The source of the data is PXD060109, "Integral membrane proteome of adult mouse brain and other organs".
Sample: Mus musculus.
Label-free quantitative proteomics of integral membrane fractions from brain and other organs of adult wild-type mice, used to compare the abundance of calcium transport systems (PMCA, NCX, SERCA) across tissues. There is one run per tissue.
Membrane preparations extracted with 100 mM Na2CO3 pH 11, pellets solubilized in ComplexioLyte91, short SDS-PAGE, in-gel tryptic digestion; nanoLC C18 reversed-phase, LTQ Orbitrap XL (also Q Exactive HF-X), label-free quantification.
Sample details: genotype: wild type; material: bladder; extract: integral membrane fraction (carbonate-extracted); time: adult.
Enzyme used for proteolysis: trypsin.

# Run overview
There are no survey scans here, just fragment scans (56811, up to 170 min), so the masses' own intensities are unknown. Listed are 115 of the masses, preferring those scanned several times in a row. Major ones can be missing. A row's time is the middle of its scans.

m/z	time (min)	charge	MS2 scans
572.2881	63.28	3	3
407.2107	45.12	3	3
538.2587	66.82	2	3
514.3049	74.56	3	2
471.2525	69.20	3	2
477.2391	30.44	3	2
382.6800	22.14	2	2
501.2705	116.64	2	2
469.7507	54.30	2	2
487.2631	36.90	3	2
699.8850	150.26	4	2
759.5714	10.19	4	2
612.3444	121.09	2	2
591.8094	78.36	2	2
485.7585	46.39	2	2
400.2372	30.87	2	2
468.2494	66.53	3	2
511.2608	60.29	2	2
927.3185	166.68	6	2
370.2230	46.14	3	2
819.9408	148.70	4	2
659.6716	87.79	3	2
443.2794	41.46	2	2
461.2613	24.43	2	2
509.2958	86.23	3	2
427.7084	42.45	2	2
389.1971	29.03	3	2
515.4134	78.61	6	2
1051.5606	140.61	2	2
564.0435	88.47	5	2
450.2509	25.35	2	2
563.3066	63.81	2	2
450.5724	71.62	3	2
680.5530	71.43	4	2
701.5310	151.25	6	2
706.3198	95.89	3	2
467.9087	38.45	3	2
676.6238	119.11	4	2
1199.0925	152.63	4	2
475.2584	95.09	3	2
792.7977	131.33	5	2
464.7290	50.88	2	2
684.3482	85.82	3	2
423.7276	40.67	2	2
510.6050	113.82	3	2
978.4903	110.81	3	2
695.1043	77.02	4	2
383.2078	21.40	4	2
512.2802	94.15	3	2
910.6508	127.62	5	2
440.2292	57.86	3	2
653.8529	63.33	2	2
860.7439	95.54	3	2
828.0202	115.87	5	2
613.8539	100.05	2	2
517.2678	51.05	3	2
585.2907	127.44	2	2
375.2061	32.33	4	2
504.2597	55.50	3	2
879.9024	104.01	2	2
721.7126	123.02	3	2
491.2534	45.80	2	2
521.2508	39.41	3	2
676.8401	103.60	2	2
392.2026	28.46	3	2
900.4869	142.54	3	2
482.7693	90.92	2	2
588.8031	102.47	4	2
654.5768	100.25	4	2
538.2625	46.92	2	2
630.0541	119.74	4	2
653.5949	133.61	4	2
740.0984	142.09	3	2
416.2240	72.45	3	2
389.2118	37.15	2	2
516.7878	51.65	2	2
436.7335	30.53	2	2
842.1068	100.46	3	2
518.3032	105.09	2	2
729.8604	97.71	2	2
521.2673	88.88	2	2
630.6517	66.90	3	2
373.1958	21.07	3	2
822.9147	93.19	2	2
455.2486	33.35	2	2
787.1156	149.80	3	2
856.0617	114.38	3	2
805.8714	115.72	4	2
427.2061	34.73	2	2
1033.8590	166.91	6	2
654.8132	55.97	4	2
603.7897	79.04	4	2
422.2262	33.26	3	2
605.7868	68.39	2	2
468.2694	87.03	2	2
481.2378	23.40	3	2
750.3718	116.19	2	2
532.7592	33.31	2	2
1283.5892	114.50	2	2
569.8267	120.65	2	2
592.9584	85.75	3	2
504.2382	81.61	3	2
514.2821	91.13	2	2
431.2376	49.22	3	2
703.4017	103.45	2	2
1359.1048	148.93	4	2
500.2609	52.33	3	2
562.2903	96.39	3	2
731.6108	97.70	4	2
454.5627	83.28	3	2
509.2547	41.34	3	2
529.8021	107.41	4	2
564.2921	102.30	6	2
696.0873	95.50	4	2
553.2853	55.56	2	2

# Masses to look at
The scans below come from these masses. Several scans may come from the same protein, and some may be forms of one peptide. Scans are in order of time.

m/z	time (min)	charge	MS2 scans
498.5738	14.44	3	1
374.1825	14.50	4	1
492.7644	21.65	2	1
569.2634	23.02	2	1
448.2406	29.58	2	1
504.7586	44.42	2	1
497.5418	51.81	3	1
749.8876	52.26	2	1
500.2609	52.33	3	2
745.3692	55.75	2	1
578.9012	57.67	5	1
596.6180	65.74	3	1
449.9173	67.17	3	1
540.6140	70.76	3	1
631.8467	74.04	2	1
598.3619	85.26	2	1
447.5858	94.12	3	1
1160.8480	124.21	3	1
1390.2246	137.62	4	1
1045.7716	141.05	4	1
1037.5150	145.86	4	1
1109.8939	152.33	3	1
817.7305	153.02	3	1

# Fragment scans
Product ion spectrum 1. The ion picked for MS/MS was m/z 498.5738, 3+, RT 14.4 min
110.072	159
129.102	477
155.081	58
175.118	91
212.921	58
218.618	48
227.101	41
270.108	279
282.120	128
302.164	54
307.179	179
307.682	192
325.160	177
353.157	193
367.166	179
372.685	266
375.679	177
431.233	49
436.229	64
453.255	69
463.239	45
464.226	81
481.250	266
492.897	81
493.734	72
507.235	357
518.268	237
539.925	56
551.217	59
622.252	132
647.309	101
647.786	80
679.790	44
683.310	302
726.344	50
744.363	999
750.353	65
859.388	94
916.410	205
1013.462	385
What it could be:
- KASGHPGDPESQQR | very strong
Protein: Talin-1 (Tln1, P26039)
Marked peaks: imm H 110.072, PG internal 155.081, y1 175.118, PE internal 227.101, PGD internal 270.108, SGH internal 282.120, ASGH internal 353.157, b8-NH3^2 367.166, y6^2 372.685, b8^2 375.679, y3 431.233, a5 453.255, b5-H2O 463.239, b5-NH3 464.226, b5 481.250, parent-NH3^3 492.897, y9^2 507.235, y4 518.268, y5 647.309, y12^2 647.786, y13^2 683.310, y6-H2O 726.344, y6 744.363, b8 750.353, y7 859.388, y8 916.410, y9 1013.462

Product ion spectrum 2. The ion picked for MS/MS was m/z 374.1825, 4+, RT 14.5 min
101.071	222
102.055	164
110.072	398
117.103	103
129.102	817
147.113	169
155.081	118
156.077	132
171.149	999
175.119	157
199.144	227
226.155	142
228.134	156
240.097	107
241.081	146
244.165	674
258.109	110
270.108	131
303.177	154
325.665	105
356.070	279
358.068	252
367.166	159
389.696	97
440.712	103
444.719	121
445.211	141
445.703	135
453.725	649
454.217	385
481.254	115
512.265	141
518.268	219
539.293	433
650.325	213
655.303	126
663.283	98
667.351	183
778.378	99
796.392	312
The same neutral mass as scan 1, at another charge and at about the same time. Shared peaks include that scan's b5, y1 and y4.
What it could be:
- KASGHPGDPESQQR | strong
Protein: Talin-1 (Tln1, P26039)
Marked peaks: imm Q 101.071, imm E 102.055, imm H 110.072, y1 175.119, y2 303.177, b8-NH3^2 367.166, b5 481.254, y4 518.268

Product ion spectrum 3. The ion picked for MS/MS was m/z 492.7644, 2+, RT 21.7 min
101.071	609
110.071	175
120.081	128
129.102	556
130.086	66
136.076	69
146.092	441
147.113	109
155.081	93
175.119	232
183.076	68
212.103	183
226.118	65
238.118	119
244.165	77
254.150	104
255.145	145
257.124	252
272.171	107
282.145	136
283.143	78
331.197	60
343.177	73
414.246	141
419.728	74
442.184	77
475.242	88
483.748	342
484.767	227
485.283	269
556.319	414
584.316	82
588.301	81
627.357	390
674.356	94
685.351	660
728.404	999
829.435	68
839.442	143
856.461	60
What it could be:
- GAQTAAAAAPR | very strong
Protein: Succinate dehydrogenase [ubiquinone] iron-sulfur subunit, mitochondrial (Sdhb, Q9CQA3)
Marked peaks: a2 101.071, y1 175.119, y2-NH3 255.145, b3 257.124, y2 272.171, y4 414.246, y9-H2O^2 419.728, y5 485.283, y6 556.319, y7 627.357, y8 728.404, y9-NH3 839.442, y9 856.461

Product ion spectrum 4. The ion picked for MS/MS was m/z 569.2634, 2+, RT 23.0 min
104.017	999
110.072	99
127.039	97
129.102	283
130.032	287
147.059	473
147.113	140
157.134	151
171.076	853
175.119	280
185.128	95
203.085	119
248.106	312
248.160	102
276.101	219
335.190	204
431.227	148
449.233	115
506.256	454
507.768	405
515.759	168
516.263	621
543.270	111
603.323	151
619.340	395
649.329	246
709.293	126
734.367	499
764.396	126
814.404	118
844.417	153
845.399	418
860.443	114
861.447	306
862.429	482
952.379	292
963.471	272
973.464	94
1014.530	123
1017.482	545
What it could be:
- C[Propionamide]TQDLGNSTK | strong
Protein: Talin-1 (Tln1, P26039)
Marked peaks: y1-H2O 129.102, a1 147.059, y1 147.113, a2 248.106, y2 248.160, b2 276.101, y3 335.190, y4-H2O 431.227, y4 449.233, y5 506.256, y6 619.340, y7 734.367, y8-H2O 844.417, y8-NH3 845.399, y8 862.429, y9 963.471

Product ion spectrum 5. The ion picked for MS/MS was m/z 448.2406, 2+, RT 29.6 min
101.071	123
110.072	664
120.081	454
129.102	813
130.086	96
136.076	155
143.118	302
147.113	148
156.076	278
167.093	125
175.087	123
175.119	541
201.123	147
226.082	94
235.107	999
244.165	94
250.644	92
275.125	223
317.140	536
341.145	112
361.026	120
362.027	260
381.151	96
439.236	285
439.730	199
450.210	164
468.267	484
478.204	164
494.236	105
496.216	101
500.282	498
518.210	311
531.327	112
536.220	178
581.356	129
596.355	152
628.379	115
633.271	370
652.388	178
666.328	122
What it could be:
- QDALGHVR | very strong
Protein: 1-acyl-sn-glycerol-3-phosphate acyltransferase epsilon (Agpat5, Q9D1E8)
Marked peaks: a1 101.071, imm H 110.072, y1 175.119, b2-H2O 226.082, parent-H2O^2 439.236, parent-NH3^2 439.730, y4 468.267, y5 581.356, y6 652.388

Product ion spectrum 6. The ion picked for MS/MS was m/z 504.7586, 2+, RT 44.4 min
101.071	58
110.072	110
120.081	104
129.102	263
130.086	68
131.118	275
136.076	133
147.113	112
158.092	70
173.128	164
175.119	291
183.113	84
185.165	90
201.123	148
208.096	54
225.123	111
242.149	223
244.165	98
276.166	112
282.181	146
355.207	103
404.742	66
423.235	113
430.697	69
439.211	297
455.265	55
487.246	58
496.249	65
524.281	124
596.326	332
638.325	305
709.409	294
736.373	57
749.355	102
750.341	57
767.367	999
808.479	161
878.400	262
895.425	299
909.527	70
What it could be:
- LQENTFTR | very strong
Protein: Isoform 5 of Dystonin (Dst, Q91ZU6-5)
Marked peaks: imm Q 101.071, imm F 120.081, y1-NH3 158.092, y1 175.119, b2-NH3 225.123, b2 242.149, y2 276.166, y3 423.235, y7-H2O^2 439.211, parent-NH3^2 496.249, y4 524.281, y5 638.325, y6-H2O 749.355, y6-NH3 750.341, y6 767.367, y7-NH3 878.400, y7 895.425

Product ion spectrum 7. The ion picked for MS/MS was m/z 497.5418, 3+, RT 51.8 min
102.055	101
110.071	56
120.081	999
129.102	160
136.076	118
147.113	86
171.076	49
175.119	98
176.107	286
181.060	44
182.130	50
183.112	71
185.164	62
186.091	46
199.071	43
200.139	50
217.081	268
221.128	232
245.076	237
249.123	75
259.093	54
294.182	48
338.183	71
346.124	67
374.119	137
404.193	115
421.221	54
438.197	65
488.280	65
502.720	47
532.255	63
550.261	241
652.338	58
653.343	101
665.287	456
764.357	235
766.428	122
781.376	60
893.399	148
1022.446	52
What it could be: unassigned

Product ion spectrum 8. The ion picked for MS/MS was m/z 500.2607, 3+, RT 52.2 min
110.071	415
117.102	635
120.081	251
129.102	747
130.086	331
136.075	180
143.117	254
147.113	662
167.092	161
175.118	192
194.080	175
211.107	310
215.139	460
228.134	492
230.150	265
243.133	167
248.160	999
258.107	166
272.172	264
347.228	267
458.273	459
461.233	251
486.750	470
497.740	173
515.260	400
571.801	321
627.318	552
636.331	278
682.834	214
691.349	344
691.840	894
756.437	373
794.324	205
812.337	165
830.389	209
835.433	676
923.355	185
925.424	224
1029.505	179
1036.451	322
What it could be:
- VQELGHGC[Carbamidomethyl]SALVTK | very strong
Protein: Talin-1 (Tln1, P26039)
Marked peaks: imm H 110.071, y1-H2O 129.102, y1-NH3 130.086, y1 147.113, b2-NH3 211.107, EL-CO internal 215.139, b2 228.134, y2-H2O 230.150, EL internal 243.133, y2 248.160, QE internal 258.107, y3 347.228, y9^2 486.750, y10^2 515.260, y11^2 571.801, y12-H2O^2 627.318, y13-H2O^2 691.349, y13-NH3^2 691.840, y8 835.433, y10 1029.505

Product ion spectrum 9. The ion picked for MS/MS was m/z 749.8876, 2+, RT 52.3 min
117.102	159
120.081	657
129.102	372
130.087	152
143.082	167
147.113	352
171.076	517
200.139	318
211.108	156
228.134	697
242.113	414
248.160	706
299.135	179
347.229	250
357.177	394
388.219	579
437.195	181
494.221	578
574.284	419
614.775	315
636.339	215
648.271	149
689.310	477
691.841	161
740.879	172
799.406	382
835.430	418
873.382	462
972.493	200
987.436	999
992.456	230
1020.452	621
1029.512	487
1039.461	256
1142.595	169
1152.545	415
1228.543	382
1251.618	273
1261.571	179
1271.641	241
The same neutral mass as scan 8, in a different charge state and at about the same time. The peaks in common include that scan's b2, y1, y2, y3, y8 and y10.
What it could be:
- VQELGHGC[Carbamidomethyl]SALVTK | very strong
Protein: Talin-1 (Tln1, P26039)
Marked peaks: y1-H2O 129.102, y1-NH3 130.087, y1 147.113, a2 200.139, b2-NH3 211.108, b2 228.134, y2 248.160, y3 347.229, b3 357.177, y13-NH3^2 691.841, parent-H2O^2 740.879, y8 835.430, y9 972.493, y10 1029.512, b10 1039.461, y11 1142.595, b11 1152.545, b12 1251.618, y12 1271.641

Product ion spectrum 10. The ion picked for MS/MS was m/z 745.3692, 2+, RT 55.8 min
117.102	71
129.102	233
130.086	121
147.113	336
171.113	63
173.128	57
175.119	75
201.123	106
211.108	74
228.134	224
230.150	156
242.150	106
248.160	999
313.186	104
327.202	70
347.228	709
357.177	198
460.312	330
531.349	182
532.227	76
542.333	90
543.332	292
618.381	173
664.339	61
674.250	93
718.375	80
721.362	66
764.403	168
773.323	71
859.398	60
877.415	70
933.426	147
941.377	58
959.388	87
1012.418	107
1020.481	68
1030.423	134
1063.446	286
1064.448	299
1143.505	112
Compared with scan 8, the neutral mass is about 9.04 Da lighter. The peaks in common include that scan's b2, y1, y2 and y3. Shifted by that mass: scan 8's y10 to 1020.481.
What it could be:
- VQELGHGC[Trioxidation]SALVTK | strong
Protein: Talin-1 (Tln1, P26039)
Marked peaks: y1-H2O 129.102, y1-NH3 130.086, y1 147.113, LG internal 171.113, VT-CO internal 173.128, VT internal 201.123, b2-NH3 211.108, b2 228.134, y2-H2O 230.150, y2 248.160, y3 347.228, b3 357.177, y4 460.312, y5 531.349, y6 618.381, b6 664.339, b7 721.362, b9-H2O 941.377, b9 959.388, b10-H2O 1012.418, y10 1020.481, b10 1030.423, b11 1143.505

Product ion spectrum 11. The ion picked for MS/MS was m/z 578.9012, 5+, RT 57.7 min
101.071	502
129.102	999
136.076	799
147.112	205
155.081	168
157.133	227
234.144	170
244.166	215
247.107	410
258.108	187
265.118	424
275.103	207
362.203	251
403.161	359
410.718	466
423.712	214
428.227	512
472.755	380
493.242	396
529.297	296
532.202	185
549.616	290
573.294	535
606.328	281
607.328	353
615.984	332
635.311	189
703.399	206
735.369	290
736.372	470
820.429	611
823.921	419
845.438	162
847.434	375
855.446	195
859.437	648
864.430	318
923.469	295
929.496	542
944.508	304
What it could be:
- AQRPSQVHGLRDETAAQTPGSGEAVLSK | strong
Protein: Transport and Golgi organization protein 1 homolog (Mia3, Q8BI84)
Marked peaks: imm Q 101.071, y1-H2O 129.102, y1 147.112, y2 234.144, GEA internal 258.108, y10^2 472.755, b15^3 549.616, b16^3 573.294, b11-NH3^2 607.328, b17^3 615.984, y7 703.399, b15^2 823.921, b16^2 859.437, b17^2 923.469, y10 944.508
Apparently also in the isolation window: EYQELMNTK, charge 2, m/z 578.27; its peaks: y3 362.203, y4 493.242, y5 606.328, y6 735.369

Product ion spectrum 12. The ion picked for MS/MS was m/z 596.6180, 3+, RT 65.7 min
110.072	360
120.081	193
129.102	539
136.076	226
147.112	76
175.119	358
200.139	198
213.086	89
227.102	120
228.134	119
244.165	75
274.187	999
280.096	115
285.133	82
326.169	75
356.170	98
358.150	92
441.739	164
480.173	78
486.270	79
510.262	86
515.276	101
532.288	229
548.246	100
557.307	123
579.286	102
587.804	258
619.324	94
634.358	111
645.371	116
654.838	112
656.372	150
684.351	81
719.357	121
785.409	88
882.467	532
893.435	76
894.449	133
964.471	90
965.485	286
What it could be:
- AC[Trioxidation]KEAAFHPEVAPDVR | strong
Protein: Talin-1 (Tln1, P26039)
Marked peaks: imm H 110.072, imm F 120.081, y1 175.119, PD internal 213.086, PE internal 227.102, y2 274.187, C[Trioxidation]K internal 280.096, FH internal 285.133, PEV internal 326.169, AFH internal 356.170, y8^2 441.739, b4 480.173, y4 486.270, y9^2 510.262, y5 557.307, y11^2 619.324, y12^2 654.838, y6 656.372, y13^2 719.357, y7 785.409, y8 882.467

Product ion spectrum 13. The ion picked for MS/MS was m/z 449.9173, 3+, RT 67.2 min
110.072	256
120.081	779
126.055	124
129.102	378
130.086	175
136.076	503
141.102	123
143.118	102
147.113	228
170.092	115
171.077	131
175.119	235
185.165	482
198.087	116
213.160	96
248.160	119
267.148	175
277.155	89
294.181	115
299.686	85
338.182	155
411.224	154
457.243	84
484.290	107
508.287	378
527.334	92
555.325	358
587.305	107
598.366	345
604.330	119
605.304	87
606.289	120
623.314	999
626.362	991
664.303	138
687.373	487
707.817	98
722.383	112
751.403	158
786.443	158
What it could be:
- LRDVAAVN[Deamidated]GLYR | very strong
Protein: ER membrane protein complex subunit 10 (Emc10, Q3TAS6)
Marked peaks: imm Y 136.076, y1 175.119, LY internal 277.155, y2 338.182, b4 484.290, y4 508.287, b5 555.325, a6 598.366, y5-NH3 606.289, y5 623.314, b6 626.362, y6 722.383

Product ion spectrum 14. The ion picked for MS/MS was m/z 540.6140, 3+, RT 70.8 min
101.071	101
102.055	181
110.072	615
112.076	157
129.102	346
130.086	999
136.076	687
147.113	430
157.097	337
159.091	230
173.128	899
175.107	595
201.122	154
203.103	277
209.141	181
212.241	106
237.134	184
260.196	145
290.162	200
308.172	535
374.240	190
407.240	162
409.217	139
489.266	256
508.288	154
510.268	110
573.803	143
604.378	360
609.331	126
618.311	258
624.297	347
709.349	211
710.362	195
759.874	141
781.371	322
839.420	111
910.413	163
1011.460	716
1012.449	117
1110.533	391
What it could be:
- TVWSTADDKEQLVK | weak
Protein: Kunitz-type protease inhibitor 2 (Spint2, Q9WU03), if the peptide is right
Marked peaks: imm Q 101.071, imm E 102.055, y1-H2O 129.102, y1-NH3 130.086, y1 147.113, imm W 159.091, a2 173.128, b2 201.122, y10^2 573.803, y12^2 710.362

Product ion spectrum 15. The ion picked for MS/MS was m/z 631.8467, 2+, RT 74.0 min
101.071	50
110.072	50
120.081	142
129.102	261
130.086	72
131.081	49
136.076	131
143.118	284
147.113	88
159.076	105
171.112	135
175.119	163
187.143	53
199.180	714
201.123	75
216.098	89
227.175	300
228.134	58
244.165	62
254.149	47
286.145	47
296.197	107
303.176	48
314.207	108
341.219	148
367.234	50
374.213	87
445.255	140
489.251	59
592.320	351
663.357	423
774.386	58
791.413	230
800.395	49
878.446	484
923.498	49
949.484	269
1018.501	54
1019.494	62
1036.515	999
What it could be:
- LLSASQAFAAQR | very strong
Protein: 1-acyl-sn-glycerol-3-phosphate acyltransferase epsilon (Agpat5, Q9D1E8)
Marked peaks: imm Q 101.071, imm F 120.081, SA-CO internal 131.081, SA internal 159.076, y1 175.119, a2 199.180, LS internal 201.123, SQ internal 216.098, b2 227.175, b3-H2O 296.197, y2 303.176, b3 314.207, b4-H2O 367.234, y3 374.213, y4 445.255, y5 592.320, y6 663.357, y7-NH3 774.386, y7 791.413, y8 878.446, y9 949.484, y10-H2O 1018.501, y10-NH3 1019.494, y10 1036.515

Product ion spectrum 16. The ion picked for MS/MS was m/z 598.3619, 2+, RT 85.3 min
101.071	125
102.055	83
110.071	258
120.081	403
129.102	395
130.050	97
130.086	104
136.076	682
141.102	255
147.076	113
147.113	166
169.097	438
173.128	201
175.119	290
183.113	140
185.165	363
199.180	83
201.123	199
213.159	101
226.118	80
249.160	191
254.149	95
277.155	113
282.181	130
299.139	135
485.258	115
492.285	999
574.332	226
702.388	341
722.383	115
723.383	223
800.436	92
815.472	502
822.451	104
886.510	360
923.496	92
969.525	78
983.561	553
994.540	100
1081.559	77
What it could be:
- LVPALQNAITR | very strong
Protein: Aldehyde dehydrogenase family 3 member B1 (Aldh3b1, Q80VQ0) (or a close relative)
Marked peaks: imm Q 101.071, PA-CO internal 141.102, PA internal 169.097, y1 175.119, a2 185.165, b2 213.159, PAL internal 282.181, y9^2 492.285, y5 574.332, y6 702.388, y7 815.472, y8 886.510, y9 983.561

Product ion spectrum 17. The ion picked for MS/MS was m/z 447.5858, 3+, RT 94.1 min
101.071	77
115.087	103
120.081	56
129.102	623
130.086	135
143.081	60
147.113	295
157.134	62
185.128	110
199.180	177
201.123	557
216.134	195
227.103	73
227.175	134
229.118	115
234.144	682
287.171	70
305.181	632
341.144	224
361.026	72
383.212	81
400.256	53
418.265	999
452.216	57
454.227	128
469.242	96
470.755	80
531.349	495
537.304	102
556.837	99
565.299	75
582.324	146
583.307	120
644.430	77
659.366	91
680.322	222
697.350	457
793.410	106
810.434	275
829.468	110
What it could be:
- AAQLQGLSHFLR | strong
Protein: Aldehyde dehydrogenase family 3 member B1 (Aldh3b1, Q80VQ0)
Marked peaks: imm Q 101.071, a2 115.087, imm F 120.081, b2 143.081, y8-NH3^2 470.755, y5 659.366, y7 829.468

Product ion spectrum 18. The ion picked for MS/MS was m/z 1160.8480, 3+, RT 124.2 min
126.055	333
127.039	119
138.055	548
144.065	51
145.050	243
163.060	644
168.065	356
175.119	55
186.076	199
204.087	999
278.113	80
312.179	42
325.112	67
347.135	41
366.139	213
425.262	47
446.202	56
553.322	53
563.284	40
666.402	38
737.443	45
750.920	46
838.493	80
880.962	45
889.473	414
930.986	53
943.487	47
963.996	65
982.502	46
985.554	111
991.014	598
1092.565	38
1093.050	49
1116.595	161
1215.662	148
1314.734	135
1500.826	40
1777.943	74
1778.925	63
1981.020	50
What it could be:
- N[Glycan:HexNAc2Hex8]YSVVVMFTALQLHR | strong
Protein: Dolichyl-diphosphooligosaccharide--protein glycosyltransferase subunit MAGT1 (Magt1, Q9CQY5)
Marked peaks: oxonium HexNAc fragment 138.055, oxonium HexNAc fragment 144.065, oxonium HexNAc-2H2O 168.065, y1 175.119, oxonium HexNAc-H2O 186.076, oxonium HexNAc 204.087, b2 278.113, y2 312.179, b3-H2O 347.135, oxonium HexHexNAc 366.139, y3 425.262, b4-H2O 446.202, y4 553.322, b5 563.284, y5 666.402, y6 737.443, y13^2 750.920, y7 838.493, Y0^2 889.473, y8 985.554, Y1^2 991.014, Y2^2 1092.565, y9 1116.595, y10 1215.662, y11 1314.734, y13 1500.826, Y0 1777.943, Y1 1981.020

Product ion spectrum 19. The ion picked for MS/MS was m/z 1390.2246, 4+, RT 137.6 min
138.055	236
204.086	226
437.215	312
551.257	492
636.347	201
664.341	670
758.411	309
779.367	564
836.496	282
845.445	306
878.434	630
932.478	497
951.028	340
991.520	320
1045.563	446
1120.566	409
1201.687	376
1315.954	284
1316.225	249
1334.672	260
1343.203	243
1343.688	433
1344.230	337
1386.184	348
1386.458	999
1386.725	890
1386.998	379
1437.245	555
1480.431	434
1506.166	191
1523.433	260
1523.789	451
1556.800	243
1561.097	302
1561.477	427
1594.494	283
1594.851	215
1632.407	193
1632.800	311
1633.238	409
What it could be: unassigned

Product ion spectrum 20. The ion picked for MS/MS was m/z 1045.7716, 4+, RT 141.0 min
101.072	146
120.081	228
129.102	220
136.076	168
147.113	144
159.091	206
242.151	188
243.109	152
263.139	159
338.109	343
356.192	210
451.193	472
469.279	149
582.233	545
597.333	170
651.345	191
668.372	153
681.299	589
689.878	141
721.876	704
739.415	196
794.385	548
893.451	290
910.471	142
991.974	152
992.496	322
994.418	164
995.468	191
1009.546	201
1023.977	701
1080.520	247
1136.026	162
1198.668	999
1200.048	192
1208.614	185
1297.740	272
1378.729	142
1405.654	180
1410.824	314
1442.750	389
What it could be:
- QNLLQAAGNVGQASGELLQQIGESDTDPHFQDVLM[Oxidation]QLAK | strong
Protein: Talin-1 (Tln1, P26039)
Marked peaks: a1 101.072, imm F 120.081, y1-H2O 129.102, y1 147.113, LQ internal 242.151, b2 243.109, b3 356.192, TDPH internal 451.193, b4 469.279, b5 597.333, b6-NH3 651.345, b6 668.372, y12-CH4SO^2 689.878, y12^2 721.876, b7 739.415, b9-NH3 893.451, b9 910.471, y18-CH4SO^2 991.974, y17^2 995.468, b10 1009.546, y18^2 1023.977, y19^2 1080.520, y20-NH3^2 1136.026, y21-NH3^2 1200.048, y10 1208.614, y12 1442.750

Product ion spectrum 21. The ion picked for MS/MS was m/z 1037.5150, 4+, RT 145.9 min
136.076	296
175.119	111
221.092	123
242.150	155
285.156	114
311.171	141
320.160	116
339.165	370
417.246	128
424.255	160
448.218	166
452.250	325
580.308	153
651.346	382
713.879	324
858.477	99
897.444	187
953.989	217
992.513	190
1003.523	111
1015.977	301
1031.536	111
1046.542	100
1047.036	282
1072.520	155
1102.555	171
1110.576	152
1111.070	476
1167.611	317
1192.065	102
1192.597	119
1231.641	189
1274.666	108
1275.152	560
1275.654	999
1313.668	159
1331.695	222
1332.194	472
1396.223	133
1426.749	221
What it could be:
- [Gln->pyro-Glu]-QNLLQAAGNVGQASGELLQQIGESDTDPHFQDVLMQLAK | weak
Protein: Talin-1 (Tln1, P26039), if the peptide is right
Marked peaks: VGQ internal 285.156, a3 311.171, b3 339.165, a4 424.255, b4 452.250, b5 580.308, b6 651.346, y12^2 713.879, b10 992.513, y18^2 1015.977, y19^2 1072.520, y21-NH3^2 1192.065, y23^2 1313.668, y12 1426.749
Apparently also in the isolation window: YGVQLSQIQSVISGFEAQLSDVRADIER, charge 3, m/z 1036.87; its peaks: y1 175.119, b2 221.092, b3 320.160, y3 417.246, b4 448.218, y7 858.477

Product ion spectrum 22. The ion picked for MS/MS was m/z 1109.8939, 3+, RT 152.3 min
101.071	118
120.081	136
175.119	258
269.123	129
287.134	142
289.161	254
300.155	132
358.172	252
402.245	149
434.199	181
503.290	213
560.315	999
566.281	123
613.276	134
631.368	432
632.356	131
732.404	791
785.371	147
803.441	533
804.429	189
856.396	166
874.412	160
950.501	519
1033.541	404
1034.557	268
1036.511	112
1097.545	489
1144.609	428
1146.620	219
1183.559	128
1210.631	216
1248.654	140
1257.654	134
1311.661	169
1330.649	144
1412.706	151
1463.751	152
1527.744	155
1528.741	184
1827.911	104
What it could be:
- GTQAC[Carbamidomethyl]ITAASAVSGIIADLDTTIM[Oxidation]FATAGTLNR | very strong
Protein: Talin-1 (Tln1, P26039)
Marked peaks: imm Q 101.071, imm F 120.081, y1 175.119, b3-H2O 269.123, b3 287.134, y2 289.161, IAD internal 300.155, b4 358.172, y3 402.245, y4 503.290, y5 560.315, b6-H2O 613.276, y7 732.404, b8-H2O 785.371, y8 803.441, b9-H2O 856.396, b9 874.412, y9 950.501, y10-CH4SO 1033.541, y10 1097.545, y11-CH4SO 1146.620, y11 1210.631, y12 1311.661, y13 1412.706, y14-CH4SO 1463.751, y14 1527.744, y14 iso1 1528.741

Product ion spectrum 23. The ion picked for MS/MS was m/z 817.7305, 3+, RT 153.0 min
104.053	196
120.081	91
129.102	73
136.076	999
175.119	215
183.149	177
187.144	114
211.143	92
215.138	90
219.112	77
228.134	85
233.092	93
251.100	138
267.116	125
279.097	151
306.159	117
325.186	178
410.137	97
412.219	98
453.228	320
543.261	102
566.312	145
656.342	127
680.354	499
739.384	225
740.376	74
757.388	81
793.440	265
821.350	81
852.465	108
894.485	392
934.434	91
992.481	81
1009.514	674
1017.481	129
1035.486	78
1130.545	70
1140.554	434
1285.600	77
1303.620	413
What it could be:
- YDPINSMLTIYMDTLNIFMR | very strong
Protein: Growth hormone-inducible transmembrane protein (Ghitm, Q91VC9)
Marked peaks: imm M 104.053, imm F 120.081, imm Y 136.076, y1 175.119, PI-CO internal 183.149, LT-CO internal 187.144, PI internal 211.143, LT internal 215.138, IN internal 228.134, a2 251.100, b2 279.097, y2 306.159, PIN internal 325.186, YMD internal 410.137, PINS internal 412.219, y3 453.228, PINSM internal 543.261, y4 566.312, PINSML internal 656.342, y5 680.354, y6 793.440, b7 821.350, y7 894.485, b8 934.434, y8-NH3 992.481, y8 1009.514, b9 1035.486, b10-H2O 1130.545, y9 1140.554, y10-H2O 1285.600, y10 1303.620

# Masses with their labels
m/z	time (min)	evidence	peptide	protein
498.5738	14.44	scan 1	KASGHPGDPESQQR	Tln1
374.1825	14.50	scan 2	KASGHPGDPESQQR	Tln1
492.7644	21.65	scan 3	GAQTAAAAAPR	Sdhb
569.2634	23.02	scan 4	C[Propionamide]TQDLGNSTK	Tln1
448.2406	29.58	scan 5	QDALGHVR	Agpat5
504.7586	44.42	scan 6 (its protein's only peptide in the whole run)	LQENTFTR	Dst (rests on one peptide)
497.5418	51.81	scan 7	unlabelled	-
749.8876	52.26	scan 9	VQELGHGC[Carbamidomethyl]SALVTK	Tln1
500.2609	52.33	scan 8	VQELGHGC[Carbamidomethyl]SALVTK	Tln1
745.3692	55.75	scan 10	VQELGHGC[Trioxidation]SALVTK	Tln1
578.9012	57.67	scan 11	AQRPSQVHGLRDETAAQTPGSGEAVLSK	Mia3
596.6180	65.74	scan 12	AC[Trioxidation]KEAAFHPEVAPDVR	Tln1
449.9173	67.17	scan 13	LRDVAAVN[Deamidated]GLYR	Emc10
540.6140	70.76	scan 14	TVWSTADDKEQLVK (uncertain)	Spint2, if the peptide is right
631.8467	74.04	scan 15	LLSASQAFAAQR	Agpat5
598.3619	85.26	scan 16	LVPALQNAITR	Aldh3b1 (or a close relative)
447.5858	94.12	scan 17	AAQLQGLSHFLR	Aldh3b1
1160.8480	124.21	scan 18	N[Glycan:HexNAc2Hex8]YSVVVMFTALQLHR	Magt1
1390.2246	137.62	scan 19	unlabelled	-
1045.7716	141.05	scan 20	QNLLQAAGNVGQASGELLQQIGESDTDPHFQDVLM[Oxidation]QLAK	Tln1
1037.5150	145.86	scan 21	[Gln->pyro-Glu]-QNLLQAAGNVGQASGELLQQIGESDTDPHFQDVLMQLAK (uncertain)	Tln1, if the peptide is right
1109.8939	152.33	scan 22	GTQAC[Carbamidomethyl]ITAASAVSGIIADLDTTIM[Oxidation]FATAGTLNR	Tln1
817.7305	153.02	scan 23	YDPINSMLTIYMDTLNIFMR	Ghitm

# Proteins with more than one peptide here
- Scans 1, 2, 4, 8, 9, 10, 12, 20 and 22: 6 peptides of Talin-1 (Tln1, P26039). These scans cover residues 635-673, 1087-1096, 1171-1184, 1920-1933, 1974-2006 and 2218-2233 of its 2541 residues. Scan 21 may belong here too.
- Scans 5 and 15: 2 peptides of 1-acyl-sn-glycerol-3-phosphate acyltransferase epsilon (Agpat5, Q9D1E8). These scans cover residues 109-116 and 184-195 of its 365 residues.
- Scans 16 and 17: 2 peptides of Aldehyde dehydrogenase family 3 member B1 (Aldh3b1, Q80VQ0). These scans cover residues 27-38 and 260-270 of its 468 residues. 1 of the peptides could also come from a close relative.